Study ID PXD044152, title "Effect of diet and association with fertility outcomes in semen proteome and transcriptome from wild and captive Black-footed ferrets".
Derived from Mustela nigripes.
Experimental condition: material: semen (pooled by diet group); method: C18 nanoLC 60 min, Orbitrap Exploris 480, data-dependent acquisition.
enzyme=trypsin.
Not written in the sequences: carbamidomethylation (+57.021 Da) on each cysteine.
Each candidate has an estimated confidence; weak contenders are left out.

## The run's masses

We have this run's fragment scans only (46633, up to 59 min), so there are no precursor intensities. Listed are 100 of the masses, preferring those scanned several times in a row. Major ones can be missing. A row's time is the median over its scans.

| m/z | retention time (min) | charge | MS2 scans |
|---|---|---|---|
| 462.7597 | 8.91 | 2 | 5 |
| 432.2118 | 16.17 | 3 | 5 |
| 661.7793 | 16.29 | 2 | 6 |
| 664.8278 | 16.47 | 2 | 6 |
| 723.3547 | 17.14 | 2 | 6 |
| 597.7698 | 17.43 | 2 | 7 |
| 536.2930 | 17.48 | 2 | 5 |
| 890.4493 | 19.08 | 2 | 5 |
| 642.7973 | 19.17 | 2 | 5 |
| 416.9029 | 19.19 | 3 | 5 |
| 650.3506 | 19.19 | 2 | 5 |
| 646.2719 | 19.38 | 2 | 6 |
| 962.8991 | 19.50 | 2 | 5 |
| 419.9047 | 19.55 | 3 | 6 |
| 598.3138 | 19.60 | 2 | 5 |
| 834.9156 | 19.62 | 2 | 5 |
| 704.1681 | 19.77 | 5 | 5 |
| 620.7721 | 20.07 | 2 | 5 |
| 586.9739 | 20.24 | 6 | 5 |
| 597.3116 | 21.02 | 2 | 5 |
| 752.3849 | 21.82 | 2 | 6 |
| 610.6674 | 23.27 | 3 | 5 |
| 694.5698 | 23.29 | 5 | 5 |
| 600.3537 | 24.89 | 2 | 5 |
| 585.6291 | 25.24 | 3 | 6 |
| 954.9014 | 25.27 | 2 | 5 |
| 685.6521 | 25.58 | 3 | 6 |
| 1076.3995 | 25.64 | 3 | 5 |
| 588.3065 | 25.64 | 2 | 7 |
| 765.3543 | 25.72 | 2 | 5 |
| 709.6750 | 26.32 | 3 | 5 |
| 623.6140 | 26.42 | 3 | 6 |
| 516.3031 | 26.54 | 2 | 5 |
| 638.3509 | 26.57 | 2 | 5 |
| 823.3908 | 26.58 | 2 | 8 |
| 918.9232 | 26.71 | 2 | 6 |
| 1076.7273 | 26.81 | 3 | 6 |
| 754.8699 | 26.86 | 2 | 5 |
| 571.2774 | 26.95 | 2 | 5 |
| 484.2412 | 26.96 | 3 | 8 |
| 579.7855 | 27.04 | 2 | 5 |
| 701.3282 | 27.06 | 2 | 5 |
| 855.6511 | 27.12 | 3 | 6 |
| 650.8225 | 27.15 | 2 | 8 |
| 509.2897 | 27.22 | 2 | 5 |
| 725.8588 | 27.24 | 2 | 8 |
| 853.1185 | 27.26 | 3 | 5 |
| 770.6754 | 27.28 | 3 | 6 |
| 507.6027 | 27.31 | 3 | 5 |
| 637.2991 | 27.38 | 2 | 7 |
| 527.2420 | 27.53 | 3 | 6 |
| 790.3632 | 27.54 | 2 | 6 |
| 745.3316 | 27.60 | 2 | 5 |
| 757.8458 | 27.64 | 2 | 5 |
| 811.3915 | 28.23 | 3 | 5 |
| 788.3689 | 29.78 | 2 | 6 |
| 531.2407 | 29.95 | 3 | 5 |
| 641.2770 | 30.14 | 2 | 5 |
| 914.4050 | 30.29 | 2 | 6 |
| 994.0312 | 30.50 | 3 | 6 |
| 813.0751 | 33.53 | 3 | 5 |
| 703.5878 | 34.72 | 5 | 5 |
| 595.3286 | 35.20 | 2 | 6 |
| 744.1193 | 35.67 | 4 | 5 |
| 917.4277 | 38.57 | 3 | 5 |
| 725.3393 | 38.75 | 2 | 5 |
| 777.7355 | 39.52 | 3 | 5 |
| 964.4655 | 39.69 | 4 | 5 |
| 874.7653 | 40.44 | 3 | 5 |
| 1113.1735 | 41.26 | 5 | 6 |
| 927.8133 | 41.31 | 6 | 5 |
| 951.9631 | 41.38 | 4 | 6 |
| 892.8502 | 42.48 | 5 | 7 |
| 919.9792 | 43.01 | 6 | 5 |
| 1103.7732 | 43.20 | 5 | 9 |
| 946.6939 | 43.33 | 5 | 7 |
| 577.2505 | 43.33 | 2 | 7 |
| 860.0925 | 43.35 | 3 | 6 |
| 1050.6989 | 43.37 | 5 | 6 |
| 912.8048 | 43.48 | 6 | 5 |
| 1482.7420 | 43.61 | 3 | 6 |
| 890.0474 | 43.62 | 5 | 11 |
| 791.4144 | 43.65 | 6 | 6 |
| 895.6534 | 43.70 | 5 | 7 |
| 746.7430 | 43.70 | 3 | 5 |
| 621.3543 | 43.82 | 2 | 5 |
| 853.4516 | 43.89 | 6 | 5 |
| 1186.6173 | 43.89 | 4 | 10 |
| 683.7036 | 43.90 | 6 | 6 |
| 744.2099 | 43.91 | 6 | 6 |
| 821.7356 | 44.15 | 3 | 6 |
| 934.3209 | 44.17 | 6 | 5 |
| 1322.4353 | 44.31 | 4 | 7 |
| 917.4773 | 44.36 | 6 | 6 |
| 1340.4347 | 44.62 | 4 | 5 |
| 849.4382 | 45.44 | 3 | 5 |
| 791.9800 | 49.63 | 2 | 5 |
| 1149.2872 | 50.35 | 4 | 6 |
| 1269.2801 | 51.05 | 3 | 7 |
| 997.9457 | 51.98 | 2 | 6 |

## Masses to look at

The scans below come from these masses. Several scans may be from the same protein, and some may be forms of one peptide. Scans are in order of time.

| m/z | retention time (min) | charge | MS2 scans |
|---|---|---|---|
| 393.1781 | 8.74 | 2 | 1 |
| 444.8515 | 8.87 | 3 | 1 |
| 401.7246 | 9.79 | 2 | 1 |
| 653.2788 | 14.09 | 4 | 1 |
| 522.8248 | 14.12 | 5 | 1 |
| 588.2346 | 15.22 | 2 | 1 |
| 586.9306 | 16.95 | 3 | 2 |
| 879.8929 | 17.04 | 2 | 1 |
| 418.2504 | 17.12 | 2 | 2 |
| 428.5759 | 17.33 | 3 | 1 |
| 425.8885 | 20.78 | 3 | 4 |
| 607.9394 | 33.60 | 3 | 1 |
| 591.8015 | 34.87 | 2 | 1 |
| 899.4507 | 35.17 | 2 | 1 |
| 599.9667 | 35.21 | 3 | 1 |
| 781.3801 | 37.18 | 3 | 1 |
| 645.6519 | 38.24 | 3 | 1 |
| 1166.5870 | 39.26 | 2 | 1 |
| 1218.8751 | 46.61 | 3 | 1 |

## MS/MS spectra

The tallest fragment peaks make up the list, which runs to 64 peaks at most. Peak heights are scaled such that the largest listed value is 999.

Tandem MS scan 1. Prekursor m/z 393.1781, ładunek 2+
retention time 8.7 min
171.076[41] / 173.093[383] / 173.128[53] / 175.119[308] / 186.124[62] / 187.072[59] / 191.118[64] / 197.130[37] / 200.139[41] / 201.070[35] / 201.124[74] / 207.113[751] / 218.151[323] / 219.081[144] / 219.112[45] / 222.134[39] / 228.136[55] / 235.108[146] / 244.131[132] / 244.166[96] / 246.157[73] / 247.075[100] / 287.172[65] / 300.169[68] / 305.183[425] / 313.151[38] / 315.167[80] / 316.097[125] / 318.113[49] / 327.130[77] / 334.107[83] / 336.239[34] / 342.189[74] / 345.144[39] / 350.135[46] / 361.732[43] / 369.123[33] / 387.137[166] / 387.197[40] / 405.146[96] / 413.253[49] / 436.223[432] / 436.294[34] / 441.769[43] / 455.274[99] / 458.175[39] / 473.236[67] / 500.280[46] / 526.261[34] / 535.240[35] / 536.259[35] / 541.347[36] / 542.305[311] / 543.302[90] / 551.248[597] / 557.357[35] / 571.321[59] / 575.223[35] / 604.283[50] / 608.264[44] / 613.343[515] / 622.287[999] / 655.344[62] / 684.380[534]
Best candidate: YADMSAK (prob. 99%)
Protein: ATP synthase peripheral stalk subunit OSCP, mitochondrial (ATP5PO, M3XQF8, Mustela putorius)
Explained peaks: {"187.07": "int(AD)", "200.14": "y2-H2O+", "201.07": "int(MS-H2O)", "201.12": "y2-NH3+", "207.11": "a2+", "218.15": "y2+", "219.08": "int(MS)", "235.11": "b2+", "247.08": "int(DM)", "287.17": "y3-H2O+", "305.18": "y3+", "316.10": "int(DMS-H2O)", "318.11": "int(ADM)", "334.11": "int(DMS)", "350.14": "b3+", "405.15": "int(ADMS)", "436.22": "y4+", "551.25": "y5+", "604.28": "y6-H2O+", "622.29": "y6+"}

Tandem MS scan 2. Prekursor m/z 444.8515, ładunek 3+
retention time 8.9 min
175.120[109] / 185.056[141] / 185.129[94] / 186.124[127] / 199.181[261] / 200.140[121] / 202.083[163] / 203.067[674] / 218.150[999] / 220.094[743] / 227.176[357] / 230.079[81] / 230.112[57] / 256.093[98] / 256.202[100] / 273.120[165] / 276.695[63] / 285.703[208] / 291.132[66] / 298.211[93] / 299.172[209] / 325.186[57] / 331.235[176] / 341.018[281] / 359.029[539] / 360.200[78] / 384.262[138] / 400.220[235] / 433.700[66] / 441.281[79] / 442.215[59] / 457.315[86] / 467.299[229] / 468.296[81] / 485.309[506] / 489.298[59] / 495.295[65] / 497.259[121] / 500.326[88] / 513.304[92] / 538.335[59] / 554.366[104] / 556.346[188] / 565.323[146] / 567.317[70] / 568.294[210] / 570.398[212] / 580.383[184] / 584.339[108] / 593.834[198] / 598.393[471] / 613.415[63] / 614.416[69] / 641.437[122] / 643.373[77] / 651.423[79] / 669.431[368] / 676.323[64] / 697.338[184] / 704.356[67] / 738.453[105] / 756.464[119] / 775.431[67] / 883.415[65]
Best candidate: SCSDWEAHNAR (prob. 90%)
Protein: Gamma-crystallin N (CRYGN, M3YC57, Mustela putorius)
Explained peaks: {"175.12": "y1+", "360.20": "y3+", "433.70": "y7-NH3++", "442.22": "y7++", "497.26": "y4+", "568.29": "y5+", "697.34": "y6+", "883.42": "y7+"}

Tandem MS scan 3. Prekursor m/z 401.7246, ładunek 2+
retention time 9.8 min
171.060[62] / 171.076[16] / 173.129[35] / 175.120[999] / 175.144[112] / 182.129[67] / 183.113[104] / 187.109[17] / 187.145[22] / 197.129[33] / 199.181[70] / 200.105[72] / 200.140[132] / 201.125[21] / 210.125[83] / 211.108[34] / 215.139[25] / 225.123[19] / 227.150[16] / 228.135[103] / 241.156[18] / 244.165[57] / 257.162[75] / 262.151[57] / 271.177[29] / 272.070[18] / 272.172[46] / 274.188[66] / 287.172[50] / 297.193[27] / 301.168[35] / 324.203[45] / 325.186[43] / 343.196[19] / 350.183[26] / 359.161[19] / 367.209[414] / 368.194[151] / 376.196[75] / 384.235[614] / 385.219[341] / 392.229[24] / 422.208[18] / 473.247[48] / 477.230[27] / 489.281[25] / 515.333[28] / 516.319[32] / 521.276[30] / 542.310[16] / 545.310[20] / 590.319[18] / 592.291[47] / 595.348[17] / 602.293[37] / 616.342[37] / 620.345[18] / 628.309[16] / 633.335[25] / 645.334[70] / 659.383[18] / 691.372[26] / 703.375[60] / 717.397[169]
Best candidate: VSAQELR (prob. 35%)
Protein: Ezrin (EZR, M3Y1E5, Mustela putorius), if the peptide is right
Explained peaks: {"175.12": "y1+", "187.11": "b2+", "271.18": "y2-NH3+", "368.19": "b4-H2O+", "545.31": "y4+", "616.34": "y5+", "703.38": "y6+"}

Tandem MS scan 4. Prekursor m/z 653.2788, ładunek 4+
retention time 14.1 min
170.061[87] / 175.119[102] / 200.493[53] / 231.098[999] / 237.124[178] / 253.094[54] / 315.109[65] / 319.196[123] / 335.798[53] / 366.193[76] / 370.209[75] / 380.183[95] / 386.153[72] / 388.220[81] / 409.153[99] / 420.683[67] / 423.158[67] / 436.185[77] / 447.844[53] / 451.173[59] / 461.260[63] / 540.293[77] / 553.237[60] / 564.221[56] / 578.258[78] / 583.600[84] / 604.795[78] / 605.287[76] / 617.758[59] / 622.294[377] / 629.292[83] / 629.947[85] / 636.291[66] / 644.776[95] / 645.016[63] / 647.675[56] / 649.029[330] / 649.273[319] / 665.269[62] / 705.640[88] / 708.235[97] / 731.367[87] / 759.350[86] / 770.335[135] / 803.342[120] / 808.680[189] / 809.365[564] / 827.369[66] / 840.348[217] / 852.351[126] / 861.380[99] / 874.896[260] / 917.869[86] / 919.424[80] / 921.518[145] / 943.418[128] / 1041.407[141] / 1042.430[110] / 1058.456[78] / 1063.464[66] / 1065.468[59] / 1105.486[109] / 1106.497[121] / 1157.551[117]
Best candidate: WN[+0.9840]GHNDHMGSCRPIGMHGENFR (prob. 70%) / WNGHN[+0.9840]DHMGSCRPIGMHGENFR (prob. 20%)
Protein: Gamma-crystallin N (CRYGN, M3YC57, Mustela putorius)
Explained peaks for the leading candidate: {"175.12": "y1+", "380.18": "y6++", "423.16": "b7-NH3++", "583.60": "y15+++", "622.29": "y5+", "629.29": "y16+++", "649.03": "parent-NH3++++", "705.64": "y18+++", "708.24": "b6-NH3+", "759.35": "y6+", "770.34": "y20+++", "808.68": "y21+++", "809.37": "y14++", "852.35": "b15-NH3++", "874.90": "y15++", "917.87": "b16-NH3++", "943.42": "y16++", "1157.55": "y10+"}

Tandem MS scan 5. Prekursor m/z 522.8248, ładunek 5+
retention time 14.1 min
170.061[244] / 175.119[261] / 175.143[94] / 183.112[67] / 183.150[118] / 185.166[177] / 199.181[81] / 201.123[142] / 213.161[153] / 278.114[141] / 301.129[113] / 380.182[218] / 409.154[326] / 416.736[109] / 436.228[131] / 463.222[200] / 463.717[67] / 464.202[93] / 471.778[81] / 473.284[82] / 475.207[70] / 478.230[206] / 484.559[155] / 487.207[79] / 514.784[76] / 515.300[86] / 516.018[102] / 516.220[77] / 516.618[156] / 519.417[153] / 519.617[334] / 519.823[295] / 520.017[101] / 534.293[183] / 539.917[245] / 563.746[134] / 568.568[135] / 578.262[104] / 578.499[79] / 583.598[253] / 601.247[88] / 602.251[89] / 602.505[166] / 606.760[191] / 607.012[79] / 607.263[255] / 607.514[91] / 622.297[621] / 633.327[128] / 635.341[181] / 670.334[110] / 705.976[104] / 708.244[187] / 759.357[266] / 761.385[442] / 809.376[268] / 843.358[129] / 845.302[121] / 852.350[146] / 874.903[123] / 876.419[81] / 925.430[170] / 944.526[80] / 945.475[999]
Best candidate: WN[+0.9840]GHNDHMGSCRPIGMHGENFR (prob. 60%) / WNGHN[+0.9840]DHMGSCRPIGMHGENFR (prob. 25%)
Protein: Gamma-crystallin N (CRYGN, M3YC57, Mustela putorius)
Explained peaks for the leading candidate: {"175.12": "y1+", "380.18": "y6++", "436.23": "y3+", "519.42": "parent-NH3^5", "519.62": "parent-NH3^5 M+1", "539.92": "y14+++", "583.60": "y15+++", "622.30": "y5+", "708.24": "b6-NH3+", "759.36": "y6+", "809.38": "y14++", "845.30": "b7-NH3+", "852.35": "b15-NH3++", "874.90": "y15++"}

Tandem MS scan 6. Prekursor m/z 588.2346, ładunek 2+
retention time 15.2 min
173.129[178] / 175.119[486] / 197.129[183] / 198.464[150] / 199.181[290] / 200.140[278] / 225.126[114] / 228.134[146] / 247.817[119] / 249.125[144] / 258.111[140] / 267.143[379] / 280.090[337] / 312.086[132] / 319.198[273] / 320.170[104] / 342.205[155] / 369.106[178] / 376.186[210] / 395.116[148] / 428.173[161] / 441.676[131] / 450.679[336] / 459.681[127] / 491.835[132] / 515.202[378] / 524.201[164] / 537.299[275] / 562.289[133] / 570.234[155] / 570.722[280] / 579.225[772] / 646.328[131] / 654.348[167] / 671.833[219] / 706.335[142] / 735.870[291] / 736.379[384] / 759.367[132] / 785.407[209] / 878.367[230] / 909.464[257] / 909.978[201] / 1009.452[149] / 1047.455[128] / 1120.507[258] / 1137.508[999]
Best candidate: unidentified

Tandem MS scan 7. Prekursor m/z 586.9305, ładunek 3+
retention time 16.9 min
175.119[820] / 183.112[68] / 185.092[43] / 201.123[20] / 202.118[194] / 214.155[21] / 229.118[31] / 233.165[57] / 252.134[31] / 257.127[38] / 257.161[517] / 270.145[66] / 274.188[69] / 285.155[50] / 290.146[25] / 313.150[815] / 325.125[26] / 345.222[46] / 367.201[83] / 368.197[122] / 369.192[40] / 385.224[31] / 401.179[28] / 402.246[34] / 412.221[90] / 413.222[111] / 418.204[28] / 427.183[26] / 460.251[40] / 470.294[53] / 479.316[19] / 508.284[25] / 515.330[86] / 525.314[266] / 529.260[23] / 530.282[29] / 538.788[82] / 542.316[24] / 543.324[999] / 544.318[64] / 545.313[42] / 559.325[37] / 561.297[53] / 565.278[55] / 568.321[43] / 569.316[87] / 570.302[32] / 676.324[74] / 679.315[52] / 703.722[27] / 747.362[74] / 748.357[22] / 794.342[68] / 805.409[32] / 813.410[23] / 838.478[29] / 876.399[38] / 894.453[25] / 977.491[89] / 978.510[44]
Best candidate: KLEVYGDCDNFQDR (prob. 99%)
Protein: Gamma-crystallin N (CRYGN, M3YC57, Mustela putorius)
Explained peaks: {"175.12": "y1+", "290.15": "y2+", "401.18": "y3-NH3+", "418.20": "y3+", "470.29": "b4+", "565.28": "y4+", "679.32": "y5+", "794.34": "y6+", "805.41": "b7+"}

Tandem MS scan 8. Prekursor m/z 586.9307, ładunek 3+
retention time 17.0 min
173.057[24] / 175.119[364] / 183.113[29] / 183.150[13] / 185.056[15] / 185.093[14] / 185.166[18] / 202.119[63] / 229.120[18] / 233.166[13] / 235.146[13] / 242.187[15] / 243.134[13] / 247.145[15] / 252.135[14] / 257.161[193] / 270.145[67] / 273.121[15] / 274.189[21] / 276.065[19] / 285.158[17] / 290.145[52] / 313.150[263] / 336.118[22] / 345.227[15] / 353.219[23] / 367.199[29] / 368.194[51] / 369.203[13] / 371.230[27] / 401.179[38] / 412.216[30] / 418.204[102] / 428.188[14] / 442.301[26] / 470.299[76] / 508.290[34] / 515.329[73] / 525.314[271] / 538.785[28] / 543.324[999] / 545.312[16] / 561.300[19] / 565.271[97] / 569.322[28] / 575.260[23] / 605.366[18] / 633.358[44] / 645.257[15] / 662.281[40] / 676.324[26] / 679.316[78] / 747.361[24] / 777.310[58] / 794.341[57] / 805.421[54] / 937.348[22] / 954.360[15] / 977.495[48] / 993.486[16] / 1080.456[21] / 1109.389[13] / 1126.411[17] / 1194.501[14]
The same precursor as scan 7 and at about the same time. Shared peaks include that scan's b4+, b7+, y1+, y2+, y3+, y4+, y5+ and y6+.
Best candidate: KLEVYGDCDNFQDR (prob. 99%)
Protein: Gamma-crystallin N (CRYGN, M3YC57, Mustela putorius)
Explained peaks: {"175.12": "y1+", "242.19": "b2+", "273.12": "y2-NH3+", "290.15": "y2+", "336.12": "int(YGD)", "353.22": "b3-H2O+", "371.23": "b3+", "401.18": "y3-NH3+", "418.20": "y3+", "442.30": "a4+", "470.30": "b4+", "565.27": "y4+", "605.37": "a5+", "633.36": "b5+", "645.26": "y10++", "662.28": "y5-NH3+", "679.32": "y5+", "777.31": "y6-NH3+", "794.34": "y6+", "805.42": "b7+", "937.35": "y7-NH3+", "954.36": "y7+", "1080.46": "b9+", "1109.39": "y9-NH3+", "1126.41": "y9+", "1194.50": "b10+"}

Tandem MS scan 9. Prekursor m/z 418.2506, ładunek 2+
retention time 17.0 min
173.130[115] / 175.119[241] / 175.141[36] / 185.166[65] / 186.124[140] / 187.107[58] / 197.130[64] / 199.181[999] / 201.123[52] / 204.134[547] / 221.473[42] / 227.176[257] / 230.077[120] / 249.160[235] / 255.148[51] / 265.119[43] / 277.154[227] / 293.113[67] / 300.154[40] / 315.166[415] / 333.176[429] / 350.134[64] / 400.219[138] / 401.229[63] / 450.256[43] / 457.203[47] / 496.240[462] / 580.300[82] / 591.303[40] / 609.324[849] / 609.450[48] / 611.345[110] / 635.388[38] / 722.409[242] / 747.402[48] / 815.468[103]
Best candidate: IILYEGK (prob. 95%)
Protein: Gamma-crystallin N (CRYGN, M3YC57, Mustela putorius)
Explained peaks: {"186.12": "y2-H2O+", "187.11": "y2-NH3+", "199.18": "a2+", "204.13": "y2+", "227.18": "b2+", "249.16": "int(LY-CO)", "265.12": "int(YE-CO)", "277.15": "int(LY)", "293.11": "int(YE)", "315.17": "y3-H2O+", "333.18": "y3+", "350.13": "int(YEG)", "496.24": "y4+", "609.32": "y5+", "722.41": "y6+"}

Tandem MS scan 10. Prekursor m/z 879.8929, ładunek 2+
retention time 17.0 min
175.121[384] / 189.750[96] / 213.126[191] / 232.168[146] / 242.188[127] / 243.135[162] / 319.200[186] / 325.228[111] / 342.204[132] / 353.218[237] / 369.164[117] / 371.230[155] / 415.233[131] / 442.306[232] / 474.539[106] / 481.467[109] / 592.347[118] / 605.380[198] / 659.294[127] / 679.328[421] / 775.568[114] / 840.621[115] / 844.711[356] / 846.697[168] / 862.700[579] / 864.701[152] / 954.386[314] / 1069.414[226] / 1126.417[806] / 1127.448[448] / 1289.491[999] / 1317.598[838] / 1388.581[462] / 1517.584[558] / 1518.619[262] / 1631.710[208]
The same neutral mass as scan 8, at another charge and at about the same time. Recurring here: that scan's b2+, b3+, y1+, y5+ and y9+.
Best candidate: KLEVYGDCDNFQDR (prob. 98%)
Protein: Gamma-crystallin N (CRYGN, M3YC57, Mustela putorius)
Explained peaks: {"175.12": "y1+", "242.19": "b2+", "243.14": "int(LE)", "342.20": "int(LEV)", "353.22": "b3-H2O+", "371.23": "b3+", "679.33": "y5+", "954.39": "y7+", "1069.41": "y8+", "1126.42": "y9+", "1289.49": "y10+", "1388.58": "y11+", "1517.58": "y12+"}

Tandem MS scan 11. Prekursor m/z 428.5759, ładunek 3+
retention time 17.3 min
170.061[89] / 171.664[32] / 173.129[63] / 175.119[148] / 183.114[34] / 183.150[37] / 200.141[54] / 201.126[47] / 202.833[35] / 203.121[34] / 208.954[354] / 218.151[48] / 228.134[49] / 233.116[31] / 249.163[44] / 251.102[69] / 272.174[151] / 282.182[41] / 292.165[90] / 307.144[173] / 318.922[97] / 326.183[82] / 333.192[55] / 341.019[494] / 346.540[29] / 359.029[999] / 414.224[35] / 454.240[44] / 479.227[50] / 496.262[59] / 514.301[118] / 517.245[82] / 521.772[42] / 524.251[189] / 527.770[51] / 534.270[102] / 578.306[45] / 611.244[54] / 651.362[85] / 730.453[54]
Best candidate: KLDYIHIEPR (prob. 99%)
Protein: Doublecortin domain-containing protein 2C isoform X2 (DCDC2C, A0A8U0SSC9, Mustela putorius)
Explained peaks: {"175.12": "y1+", "272.17": "y2+", "326.18": "y5++", "514.30": "y4+", "521.77": "y8++", "578.31": "y9++", "651.36": "y5+"}

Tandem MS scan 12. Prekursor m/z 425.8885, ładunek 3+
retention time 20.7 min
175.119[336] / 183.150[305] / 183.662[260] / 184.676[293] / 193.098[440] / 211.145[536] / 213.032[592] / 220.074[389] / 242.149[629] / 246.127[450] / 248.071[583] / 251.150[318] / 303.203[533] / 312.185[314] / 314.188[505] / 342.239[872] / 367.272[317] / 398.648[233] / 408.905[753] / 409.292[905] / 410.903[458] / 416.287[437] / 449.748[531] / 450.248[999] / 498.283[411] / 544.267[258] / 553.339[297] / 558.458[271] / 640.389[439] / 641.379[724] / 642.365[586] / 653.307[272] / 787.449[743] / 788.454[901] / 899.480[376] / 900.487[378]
Best candidate: SCLQFSHLGVK (prob. 98%)
Protein: Lipase I (LIPI, M3YGZ2, Mustela putorius)
Explained peaks: {"220.07": "a2+", "248.07": "b2+", "303.20": "y3+", "312.19": "y6-NH3++", "416.29": "y4+", "449.75": "y8-NH3++", "553.34": "y5+", "640.39": "y6+", "787.45": "y7+"}

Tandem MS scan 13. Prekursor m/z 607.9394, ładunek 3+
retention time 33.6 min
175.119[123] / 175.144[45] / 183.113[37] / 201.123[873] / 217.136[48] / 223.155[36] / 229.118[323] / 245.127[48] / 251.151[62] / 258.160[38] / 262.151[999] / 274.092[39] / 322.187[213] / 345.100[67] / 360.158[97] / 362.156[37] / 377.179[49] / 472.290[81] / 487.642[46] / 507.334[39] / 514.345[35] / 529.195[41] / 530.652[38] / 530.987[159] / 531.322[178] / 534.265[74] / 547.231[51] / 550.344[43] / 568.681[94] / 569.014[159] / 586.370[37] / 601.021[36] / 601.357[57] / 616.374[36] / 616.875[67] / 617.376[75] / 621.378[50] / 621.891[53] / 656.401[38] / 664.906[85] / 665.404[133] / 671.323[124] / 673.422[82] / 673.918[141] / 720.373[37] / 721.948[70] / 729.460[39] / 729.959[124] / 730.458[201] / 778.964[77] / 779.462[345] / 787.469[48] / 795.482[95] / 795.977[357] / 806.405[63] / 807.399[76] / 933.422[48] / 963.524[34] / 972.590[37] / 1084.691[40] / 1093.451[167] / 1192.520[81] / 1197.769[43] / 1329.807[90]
Best candidate: VESGAWVCFDHPDFR (prob. 99%)
Protein: Gamma-crystallin N (CRYGN, M3YC57, Mustela putorius)
Explained peaks: {"175.12": "y1+", "201.12": "a2+", "229.12": "b2+", "322.19": "y2+", "360.16": "int(PDF)", "534.27": "y4+", "547.23": "y8++", "671.32": "y5+", "933.42": "y7+", "1093.45": "y8+", "1192.52": "y9+"}

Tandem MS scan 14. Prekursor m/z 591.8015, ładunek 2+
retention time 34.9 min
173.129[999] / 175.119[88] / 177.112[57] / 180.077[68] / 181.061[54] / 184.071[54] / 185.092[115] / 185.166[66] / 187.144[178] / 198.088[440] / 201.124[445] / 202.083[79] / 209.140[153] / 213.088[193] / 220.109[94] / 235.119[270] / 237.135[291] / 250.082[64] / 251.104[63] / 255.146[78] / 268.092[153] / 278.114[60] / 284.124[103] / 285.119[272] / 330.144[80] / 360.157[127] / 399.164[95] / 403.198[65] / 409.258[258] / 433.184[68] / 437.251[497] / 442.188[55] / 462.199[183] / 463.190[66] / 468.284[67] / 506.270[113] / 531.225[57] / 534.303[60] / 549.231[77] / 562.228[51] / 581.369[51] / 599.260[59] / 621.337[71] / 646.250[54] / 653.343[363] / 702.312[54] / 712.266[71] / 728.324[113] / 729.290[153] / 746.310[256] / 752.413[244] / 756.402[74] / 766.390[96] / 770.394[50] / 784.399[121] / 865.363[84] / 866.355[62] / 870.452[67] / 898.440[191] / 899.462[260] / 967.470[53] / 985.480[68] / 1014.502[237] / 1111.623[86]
Best candidate: APDFVFYAPR (prob. 99%)
Protein: Ezrin (EZR, M3Y1E5, Mustela putorius)
Explained peaks: {"175.12": "y1+", "255.15": "y2-NH3+", "284.12": "b3+", "506.27": "y4+", "653.34": "y5+", "752.41": "y6+", "899.46": "y7+", "1014.50": "y8+"}

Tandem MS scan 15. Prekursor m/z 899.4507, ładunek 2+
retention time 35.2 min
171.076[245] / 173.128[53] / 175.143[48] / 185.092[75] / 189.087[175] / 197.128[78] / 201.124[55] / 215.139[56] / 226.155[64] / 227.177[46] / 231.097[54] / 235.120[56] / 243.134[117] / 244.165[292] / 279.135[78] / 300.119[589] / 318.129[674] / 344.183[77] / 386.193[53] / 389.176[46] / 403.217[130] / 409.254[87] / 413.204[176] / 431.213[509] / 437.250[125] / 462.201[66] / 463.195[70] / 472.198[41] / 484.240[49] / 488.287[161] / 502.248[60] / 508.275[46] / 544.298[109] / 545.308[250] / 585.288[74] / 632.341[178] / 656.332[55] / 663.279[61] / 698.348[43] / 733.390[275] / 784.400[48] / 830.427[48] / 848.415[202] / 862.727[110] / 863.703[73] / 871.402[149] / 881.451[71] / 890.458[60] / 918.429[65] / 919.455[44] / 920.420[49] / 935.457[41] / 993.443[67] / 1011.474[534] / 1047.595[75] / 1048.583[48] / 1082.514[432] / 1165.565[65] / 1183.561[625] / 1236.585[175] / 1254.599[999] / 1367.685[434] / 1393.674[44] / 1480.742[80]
Best candidate: STELIATAYDTSGPFPK (prob. 99%)
Protein: Membrane spanning 4-domains A5 (MS4A5, M3YST8, Mustela putorius)
Explained peaks: {"171.08": "b2-H2O+", "189.09": "b2+", "215.14": "int(EL-CO)", "226.16": "y2-H2O+", "227.18": "int(LI)", "231.10": "int(TE)", "243.13": "int(EL)", "244.17": "y2+", "300.12": "b3-H2O+", "318.13": "b3+", "344.18": "int(TEL)", "403.22": "a4+", "413.20": "b4-H2O+", "431.21": "b4+", "488.29": "y4+", "544.30": "b5+", "545.31": "y5+", "632.34": "y6+", "733.39": "y7+", "848.42": "y8+", "1011.47": "y9+", "1082.51": "y10+", "1183.56": "y11+", "1236.59": "y12-H2O+", "1254.60": "y12+", "1367.69": "y13+"}

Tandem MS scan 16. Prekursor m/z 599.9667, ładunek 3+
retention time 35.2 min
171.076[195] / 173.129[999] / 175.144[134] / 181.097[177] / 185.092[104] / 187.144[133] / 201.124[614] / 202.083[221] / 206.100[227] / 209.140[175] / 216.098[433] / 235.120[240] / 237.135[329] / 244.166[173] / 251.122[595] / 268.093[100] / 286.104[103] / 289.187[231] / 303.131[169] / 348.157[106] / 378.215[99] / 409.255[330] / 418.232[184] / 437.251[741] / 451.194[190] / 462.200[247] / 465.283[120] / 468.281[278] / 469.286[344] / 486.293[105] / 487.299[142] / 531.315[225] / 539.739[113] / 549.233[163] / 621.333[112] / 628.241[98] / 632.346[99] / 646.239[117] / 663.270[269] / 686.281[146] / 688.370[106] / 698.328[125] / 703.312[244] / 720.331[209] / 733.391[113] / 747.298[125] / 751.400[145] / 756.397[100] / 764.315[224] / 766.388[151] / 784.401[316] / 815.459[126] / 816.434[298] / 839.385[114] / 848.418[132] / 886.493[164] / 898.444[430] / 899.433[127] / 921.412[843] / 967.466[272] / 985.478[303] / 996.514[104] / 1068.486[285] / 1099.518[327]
Same neutral mass as scan 15, in a different charge state and at about the same time. The peaks in common include scan 15's y2+, y6+, y7+ and y8+.
Best candidate: STELIATAYDTSGPFPK (prob. 90%)
Protein: Membrane spanning 4-domains A5 (MS4A5, M3YST8, Mustela putorius)
Explained peaks: {"171.08": "b2-H2O+", "244.17": "y2+", "632.35": "y6+", "733.39": "y7+", "848.42": "y8+"}

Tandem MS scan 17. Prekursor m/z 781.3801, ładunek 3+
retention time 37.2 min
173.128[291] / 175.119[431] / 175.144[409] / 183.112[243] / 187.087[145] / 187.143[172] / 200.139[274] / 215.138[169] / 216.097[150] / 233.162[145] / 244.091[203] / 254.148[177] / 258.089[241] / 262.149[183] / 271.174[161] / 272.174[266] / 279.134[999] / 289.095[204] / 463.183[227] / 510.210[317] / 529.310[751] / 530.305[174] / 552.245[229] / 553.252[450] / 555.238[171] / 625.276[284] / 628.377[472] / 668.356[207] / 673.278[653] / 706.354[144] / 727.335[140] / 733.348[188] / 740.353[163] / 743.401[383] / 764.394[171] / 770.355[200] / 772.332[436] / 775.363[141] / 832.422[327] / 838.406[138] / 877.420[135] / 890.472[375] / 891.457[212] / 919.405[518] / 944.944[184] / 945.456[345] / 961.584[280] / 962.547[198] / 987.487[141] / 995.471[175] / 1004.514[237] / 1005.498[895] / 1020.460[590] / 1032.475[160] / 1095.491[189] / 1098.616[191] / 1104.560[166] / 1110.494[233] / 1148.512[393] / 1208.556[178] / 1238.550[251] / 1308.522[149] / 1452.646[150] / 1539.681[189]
Best candidate: KTQPYDVYDQVDFDVPIGSR (prob. 99%)
Protein: NADH dehydrogenase [ubiquinone] iron-sulfur protein 2, mitochondrial (NDUFS2, A0A8U0SGM5, Mustela putorius)
Explained peaks: {"175.12": "y1+", "262.15": "y2+", "529.31": "y5+", "628.38": "y6+", "733.35": "b6+", "743.40": "y7+", "775.36": "parent-H2O+++", "832.42": "b7+", "890.47": "y8+", "987.49": "y9-H2O+", "995.47": "b8+", "1005.50": "y9+", "1032.48": "b18-NH3++", "1104.56": "y10+", "1110.49": "b9+", "1238.55": "b10+", "1452.65": "b12+"}

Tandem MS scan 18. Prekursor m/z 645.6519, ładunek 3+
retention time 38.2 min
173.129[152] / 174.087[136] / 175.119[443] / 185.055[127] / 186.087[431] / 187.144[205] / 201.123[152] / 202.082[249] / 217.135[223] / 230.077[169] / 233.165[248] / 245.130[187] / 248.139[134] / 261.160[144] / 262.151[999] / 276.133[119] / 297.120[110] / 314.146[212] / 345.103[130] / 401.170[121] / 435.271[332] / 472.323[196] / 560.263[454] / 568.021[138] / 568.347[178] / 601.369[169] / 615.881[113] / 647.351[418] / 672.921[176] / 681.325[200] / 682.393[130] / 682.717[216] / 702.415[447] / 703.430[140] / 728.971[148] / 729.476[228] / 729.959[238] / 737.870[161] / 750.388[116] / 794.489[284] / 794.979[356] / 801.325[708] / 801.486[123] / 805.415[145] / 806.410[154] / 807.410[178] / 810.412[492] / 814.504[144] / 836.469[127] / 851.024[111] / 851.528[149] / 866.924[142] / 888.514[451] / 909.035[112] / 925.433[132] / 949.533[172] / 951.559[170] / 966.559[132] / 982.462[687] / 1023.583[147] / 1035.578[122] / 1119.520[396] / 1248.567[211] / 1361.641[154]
Best candidate: GQQFILEHGDYPDFLR (prob. 99%)
Protein: Gamma-crystallin N (CRYGN, M3YC57, Mustela putorius)
Explained peaks: {"175.12": "y1+", "186.09": "b2+", "297.12": "b3-NH3+", "314.15": "b3+", "435.27": "y3+", "560.26": "y9++", "647.35": "y5+", "681.33": "y11++", "737.87": "y12++", "810.41": "y6+", "866.92": "y14-NH3++", "925.43": "y7+", "982.46": "y8+", "1119.52": "y9+", "1248.57": "y10+", "1361.64": "y11+"}

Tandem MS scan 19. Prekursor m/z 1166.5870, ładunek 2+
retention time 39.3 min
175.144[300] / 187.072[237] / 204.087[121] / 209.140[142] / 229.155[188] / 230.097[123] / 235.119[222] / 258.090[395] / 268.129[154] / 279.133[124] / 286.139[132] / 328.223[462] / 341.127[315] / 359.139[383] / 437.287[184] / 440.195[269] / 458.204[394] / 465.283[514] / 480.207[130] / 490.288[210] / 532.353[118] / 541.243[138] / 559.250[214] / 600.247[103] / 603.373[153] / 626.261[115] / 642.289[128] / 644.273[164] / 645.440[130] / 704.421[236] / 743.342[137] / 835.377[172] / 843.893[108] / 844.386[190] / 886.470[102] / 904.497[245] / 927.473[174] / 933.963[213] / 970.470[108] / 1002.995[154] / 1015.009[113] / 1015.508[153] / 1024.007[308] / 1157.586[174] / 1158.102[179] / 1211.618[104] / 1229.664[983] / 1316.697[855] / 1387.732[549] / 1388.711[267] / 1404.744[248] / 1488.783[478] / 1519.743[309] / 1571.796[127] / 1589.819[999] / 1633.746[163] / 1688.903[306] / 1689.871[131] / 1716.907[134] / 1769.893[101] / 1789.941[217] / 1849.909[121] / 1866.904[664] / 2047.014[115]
Best candidate: GEVPCTVTTASPLDEATLTELK (prob. 99%)
Protein: ATP synthase peripheral stalk subunit OSCP, mitochondrial (ATP5PO, M3XQF8, Mustela putorius)
Explained peaks: {"187.07": "b2+", "230.10": "int(PC-CO)", "258.09": "int(PC)", "268.13": "b3-H2O+", "286.14": "b3+", "341.13": "int(PCT-H2O)", "359.14": "int(PCT)", "458.20": "int(VPCT)", "490.29": "y4+", "603.37": "y5+", "626.26": "b6-H2O+", "644.27": "b6+", "704.42": "y6+", "743.34": "b7+", "844.39": "b8+", "886.47": "y17-H2O++", "904.50": "y8+", "1015.01": "y19-H2O++", "1015.51": "y19-NH3++", "1024.01": "y19++", "1157.59": "parent-H2O++", "1229.66": "y11+", "1316.70": "y12+", "1387.73": "y13+", "1488.78": "y14+", "1589.82": "y15+", "1688.90": "y16+", "1789.94": "y17+", "2047.01": "y19+"}

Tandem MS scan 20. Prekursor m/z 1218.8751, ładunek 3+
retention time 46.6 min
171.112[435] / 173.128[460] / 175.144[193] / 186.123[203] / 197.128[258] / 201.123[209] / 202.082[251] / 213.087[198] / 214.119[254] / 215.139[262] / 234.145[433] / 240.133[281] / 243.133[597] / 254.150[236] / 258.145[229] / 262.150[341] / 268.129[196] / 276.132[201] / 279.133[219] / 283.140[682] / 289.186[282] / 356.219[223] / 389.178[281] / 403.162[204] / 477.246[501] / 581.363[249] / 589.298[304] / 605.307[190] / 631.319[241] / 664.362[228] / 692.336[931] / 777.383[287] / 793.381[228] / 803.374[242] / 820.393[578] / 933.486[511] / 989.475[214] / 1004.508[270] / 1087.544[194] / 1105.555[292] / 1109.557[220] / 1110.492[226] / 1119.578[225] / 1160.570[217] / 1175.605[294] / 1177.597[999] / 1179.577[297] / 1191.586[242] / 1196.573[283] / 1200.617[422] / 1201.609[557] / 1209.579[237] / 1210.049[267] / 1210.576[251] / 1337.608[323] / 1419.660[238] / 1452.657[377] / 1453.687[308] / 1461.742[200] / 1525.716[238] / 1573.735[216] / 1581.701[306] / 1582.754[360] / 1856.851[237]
Best candidate: LEIFEGCNFTGQCLEFQEDCPFLQSQGWSK (prob. 90%)
Protein: Gamma-crystallin N (CRYGN, M3YC57, Mustela putorius)
Explained peaks: {"215.14": "a2+", "234.15": "y2+", "243.13": "b2+", "356.22": "b3+", "403.16": "int(CLE)", "477.25": "y4+", "589.30": "y10++", "605.31": "y5+", "692.34": "y6+", "803.37": "y7-NH3+", "820.39": "y7+", "933.49": "y8+", "1110.49": "b9+", "1160.57": "y10-NH3+", "1177.60": "y10+", "1452.66": "y12+", "1581.70": "y13+", "1856.85": "y15+"}

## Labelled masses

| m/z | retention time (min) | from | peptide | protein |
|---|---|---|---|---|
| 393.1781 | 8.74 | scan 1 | YADMSAK | ATP5PO |
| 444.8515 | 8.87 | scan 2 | SCSDWEAHNAR | CRYGN |
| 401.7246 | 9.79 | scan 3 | VSAQELR (only a guess) | EZR, if the peptide is right |
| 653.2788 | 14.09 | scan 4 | WN[+0.9840]GHNDHMGSCRPIGMHGENFR (uncertain) | CRYGN |
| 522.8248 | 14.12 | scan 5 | WN[+0.9840]GHNDHMGSCRPIGMHGENFR (uncertain) | CRYGN |
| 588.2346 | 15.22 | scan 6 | unlabelled | - |
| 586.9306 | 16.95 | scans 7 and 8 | KLEVYGDCDNFQDR | CRYGN |
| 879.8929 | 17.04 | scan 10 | KLEVYGDCDNFQDR | CRYGN |
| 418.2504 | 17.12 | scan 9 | IILYEGK | CRYGN |
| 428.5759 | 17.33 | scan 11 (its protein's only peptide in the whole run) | KLDYIHIEPR | DCDC2C (rests on one peptide) |
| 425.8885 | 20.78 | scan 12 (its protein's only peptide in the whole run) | SCLQFSHLGVK | LIPI (rests on one peptide) |
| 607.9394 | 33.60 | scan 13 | VESGAWVCFDHPDFR | CRYGN |
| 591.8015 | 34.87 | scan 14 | APDFVFYAPR | EZR |
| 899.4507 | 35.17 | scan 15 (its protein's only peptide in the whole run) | STELIATAYDTSGPFPK | MS4A5 (rests on one peptide) |
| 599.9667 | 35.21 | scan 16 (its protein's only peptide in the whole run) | STELIATAYDTSGPFPK | MS4A5 (rests on one peptide) |
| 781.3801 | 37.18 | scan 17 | KTQPYDVYDQVDFDVPIGSR | NDUFS2 |
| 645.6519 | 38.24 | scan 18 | GQQFILEHGDYPDFLR | CRYGN |
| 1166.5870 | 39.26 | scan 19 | GEVPCTVTTASPLDEATLTELK | ATP5PO |
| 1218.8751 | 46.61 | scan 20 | LEIFEGCNFTGQCLEFQEDCPFLQSQGWSK | CRYGN |

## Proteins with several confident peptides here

- Scans 1 and 19: 2 peptides of ATP synthase peripheral stalk subunit OSCP, mitochondrial (ATP5PO, M3XQF8, Mustela putorius). These scans cover residues 137-158 and 193-199 of its 213 residues.
- Scans 2, 4, 5, 7, 8, 9, 10, 13, 18 and 20: 7 peptides of Gamma-crystallin N (CRYGN, M3YC57, Mustela putorius). These scans cover residues 8-14, 20-33, 44-126 and 162-172 of its 183 residues.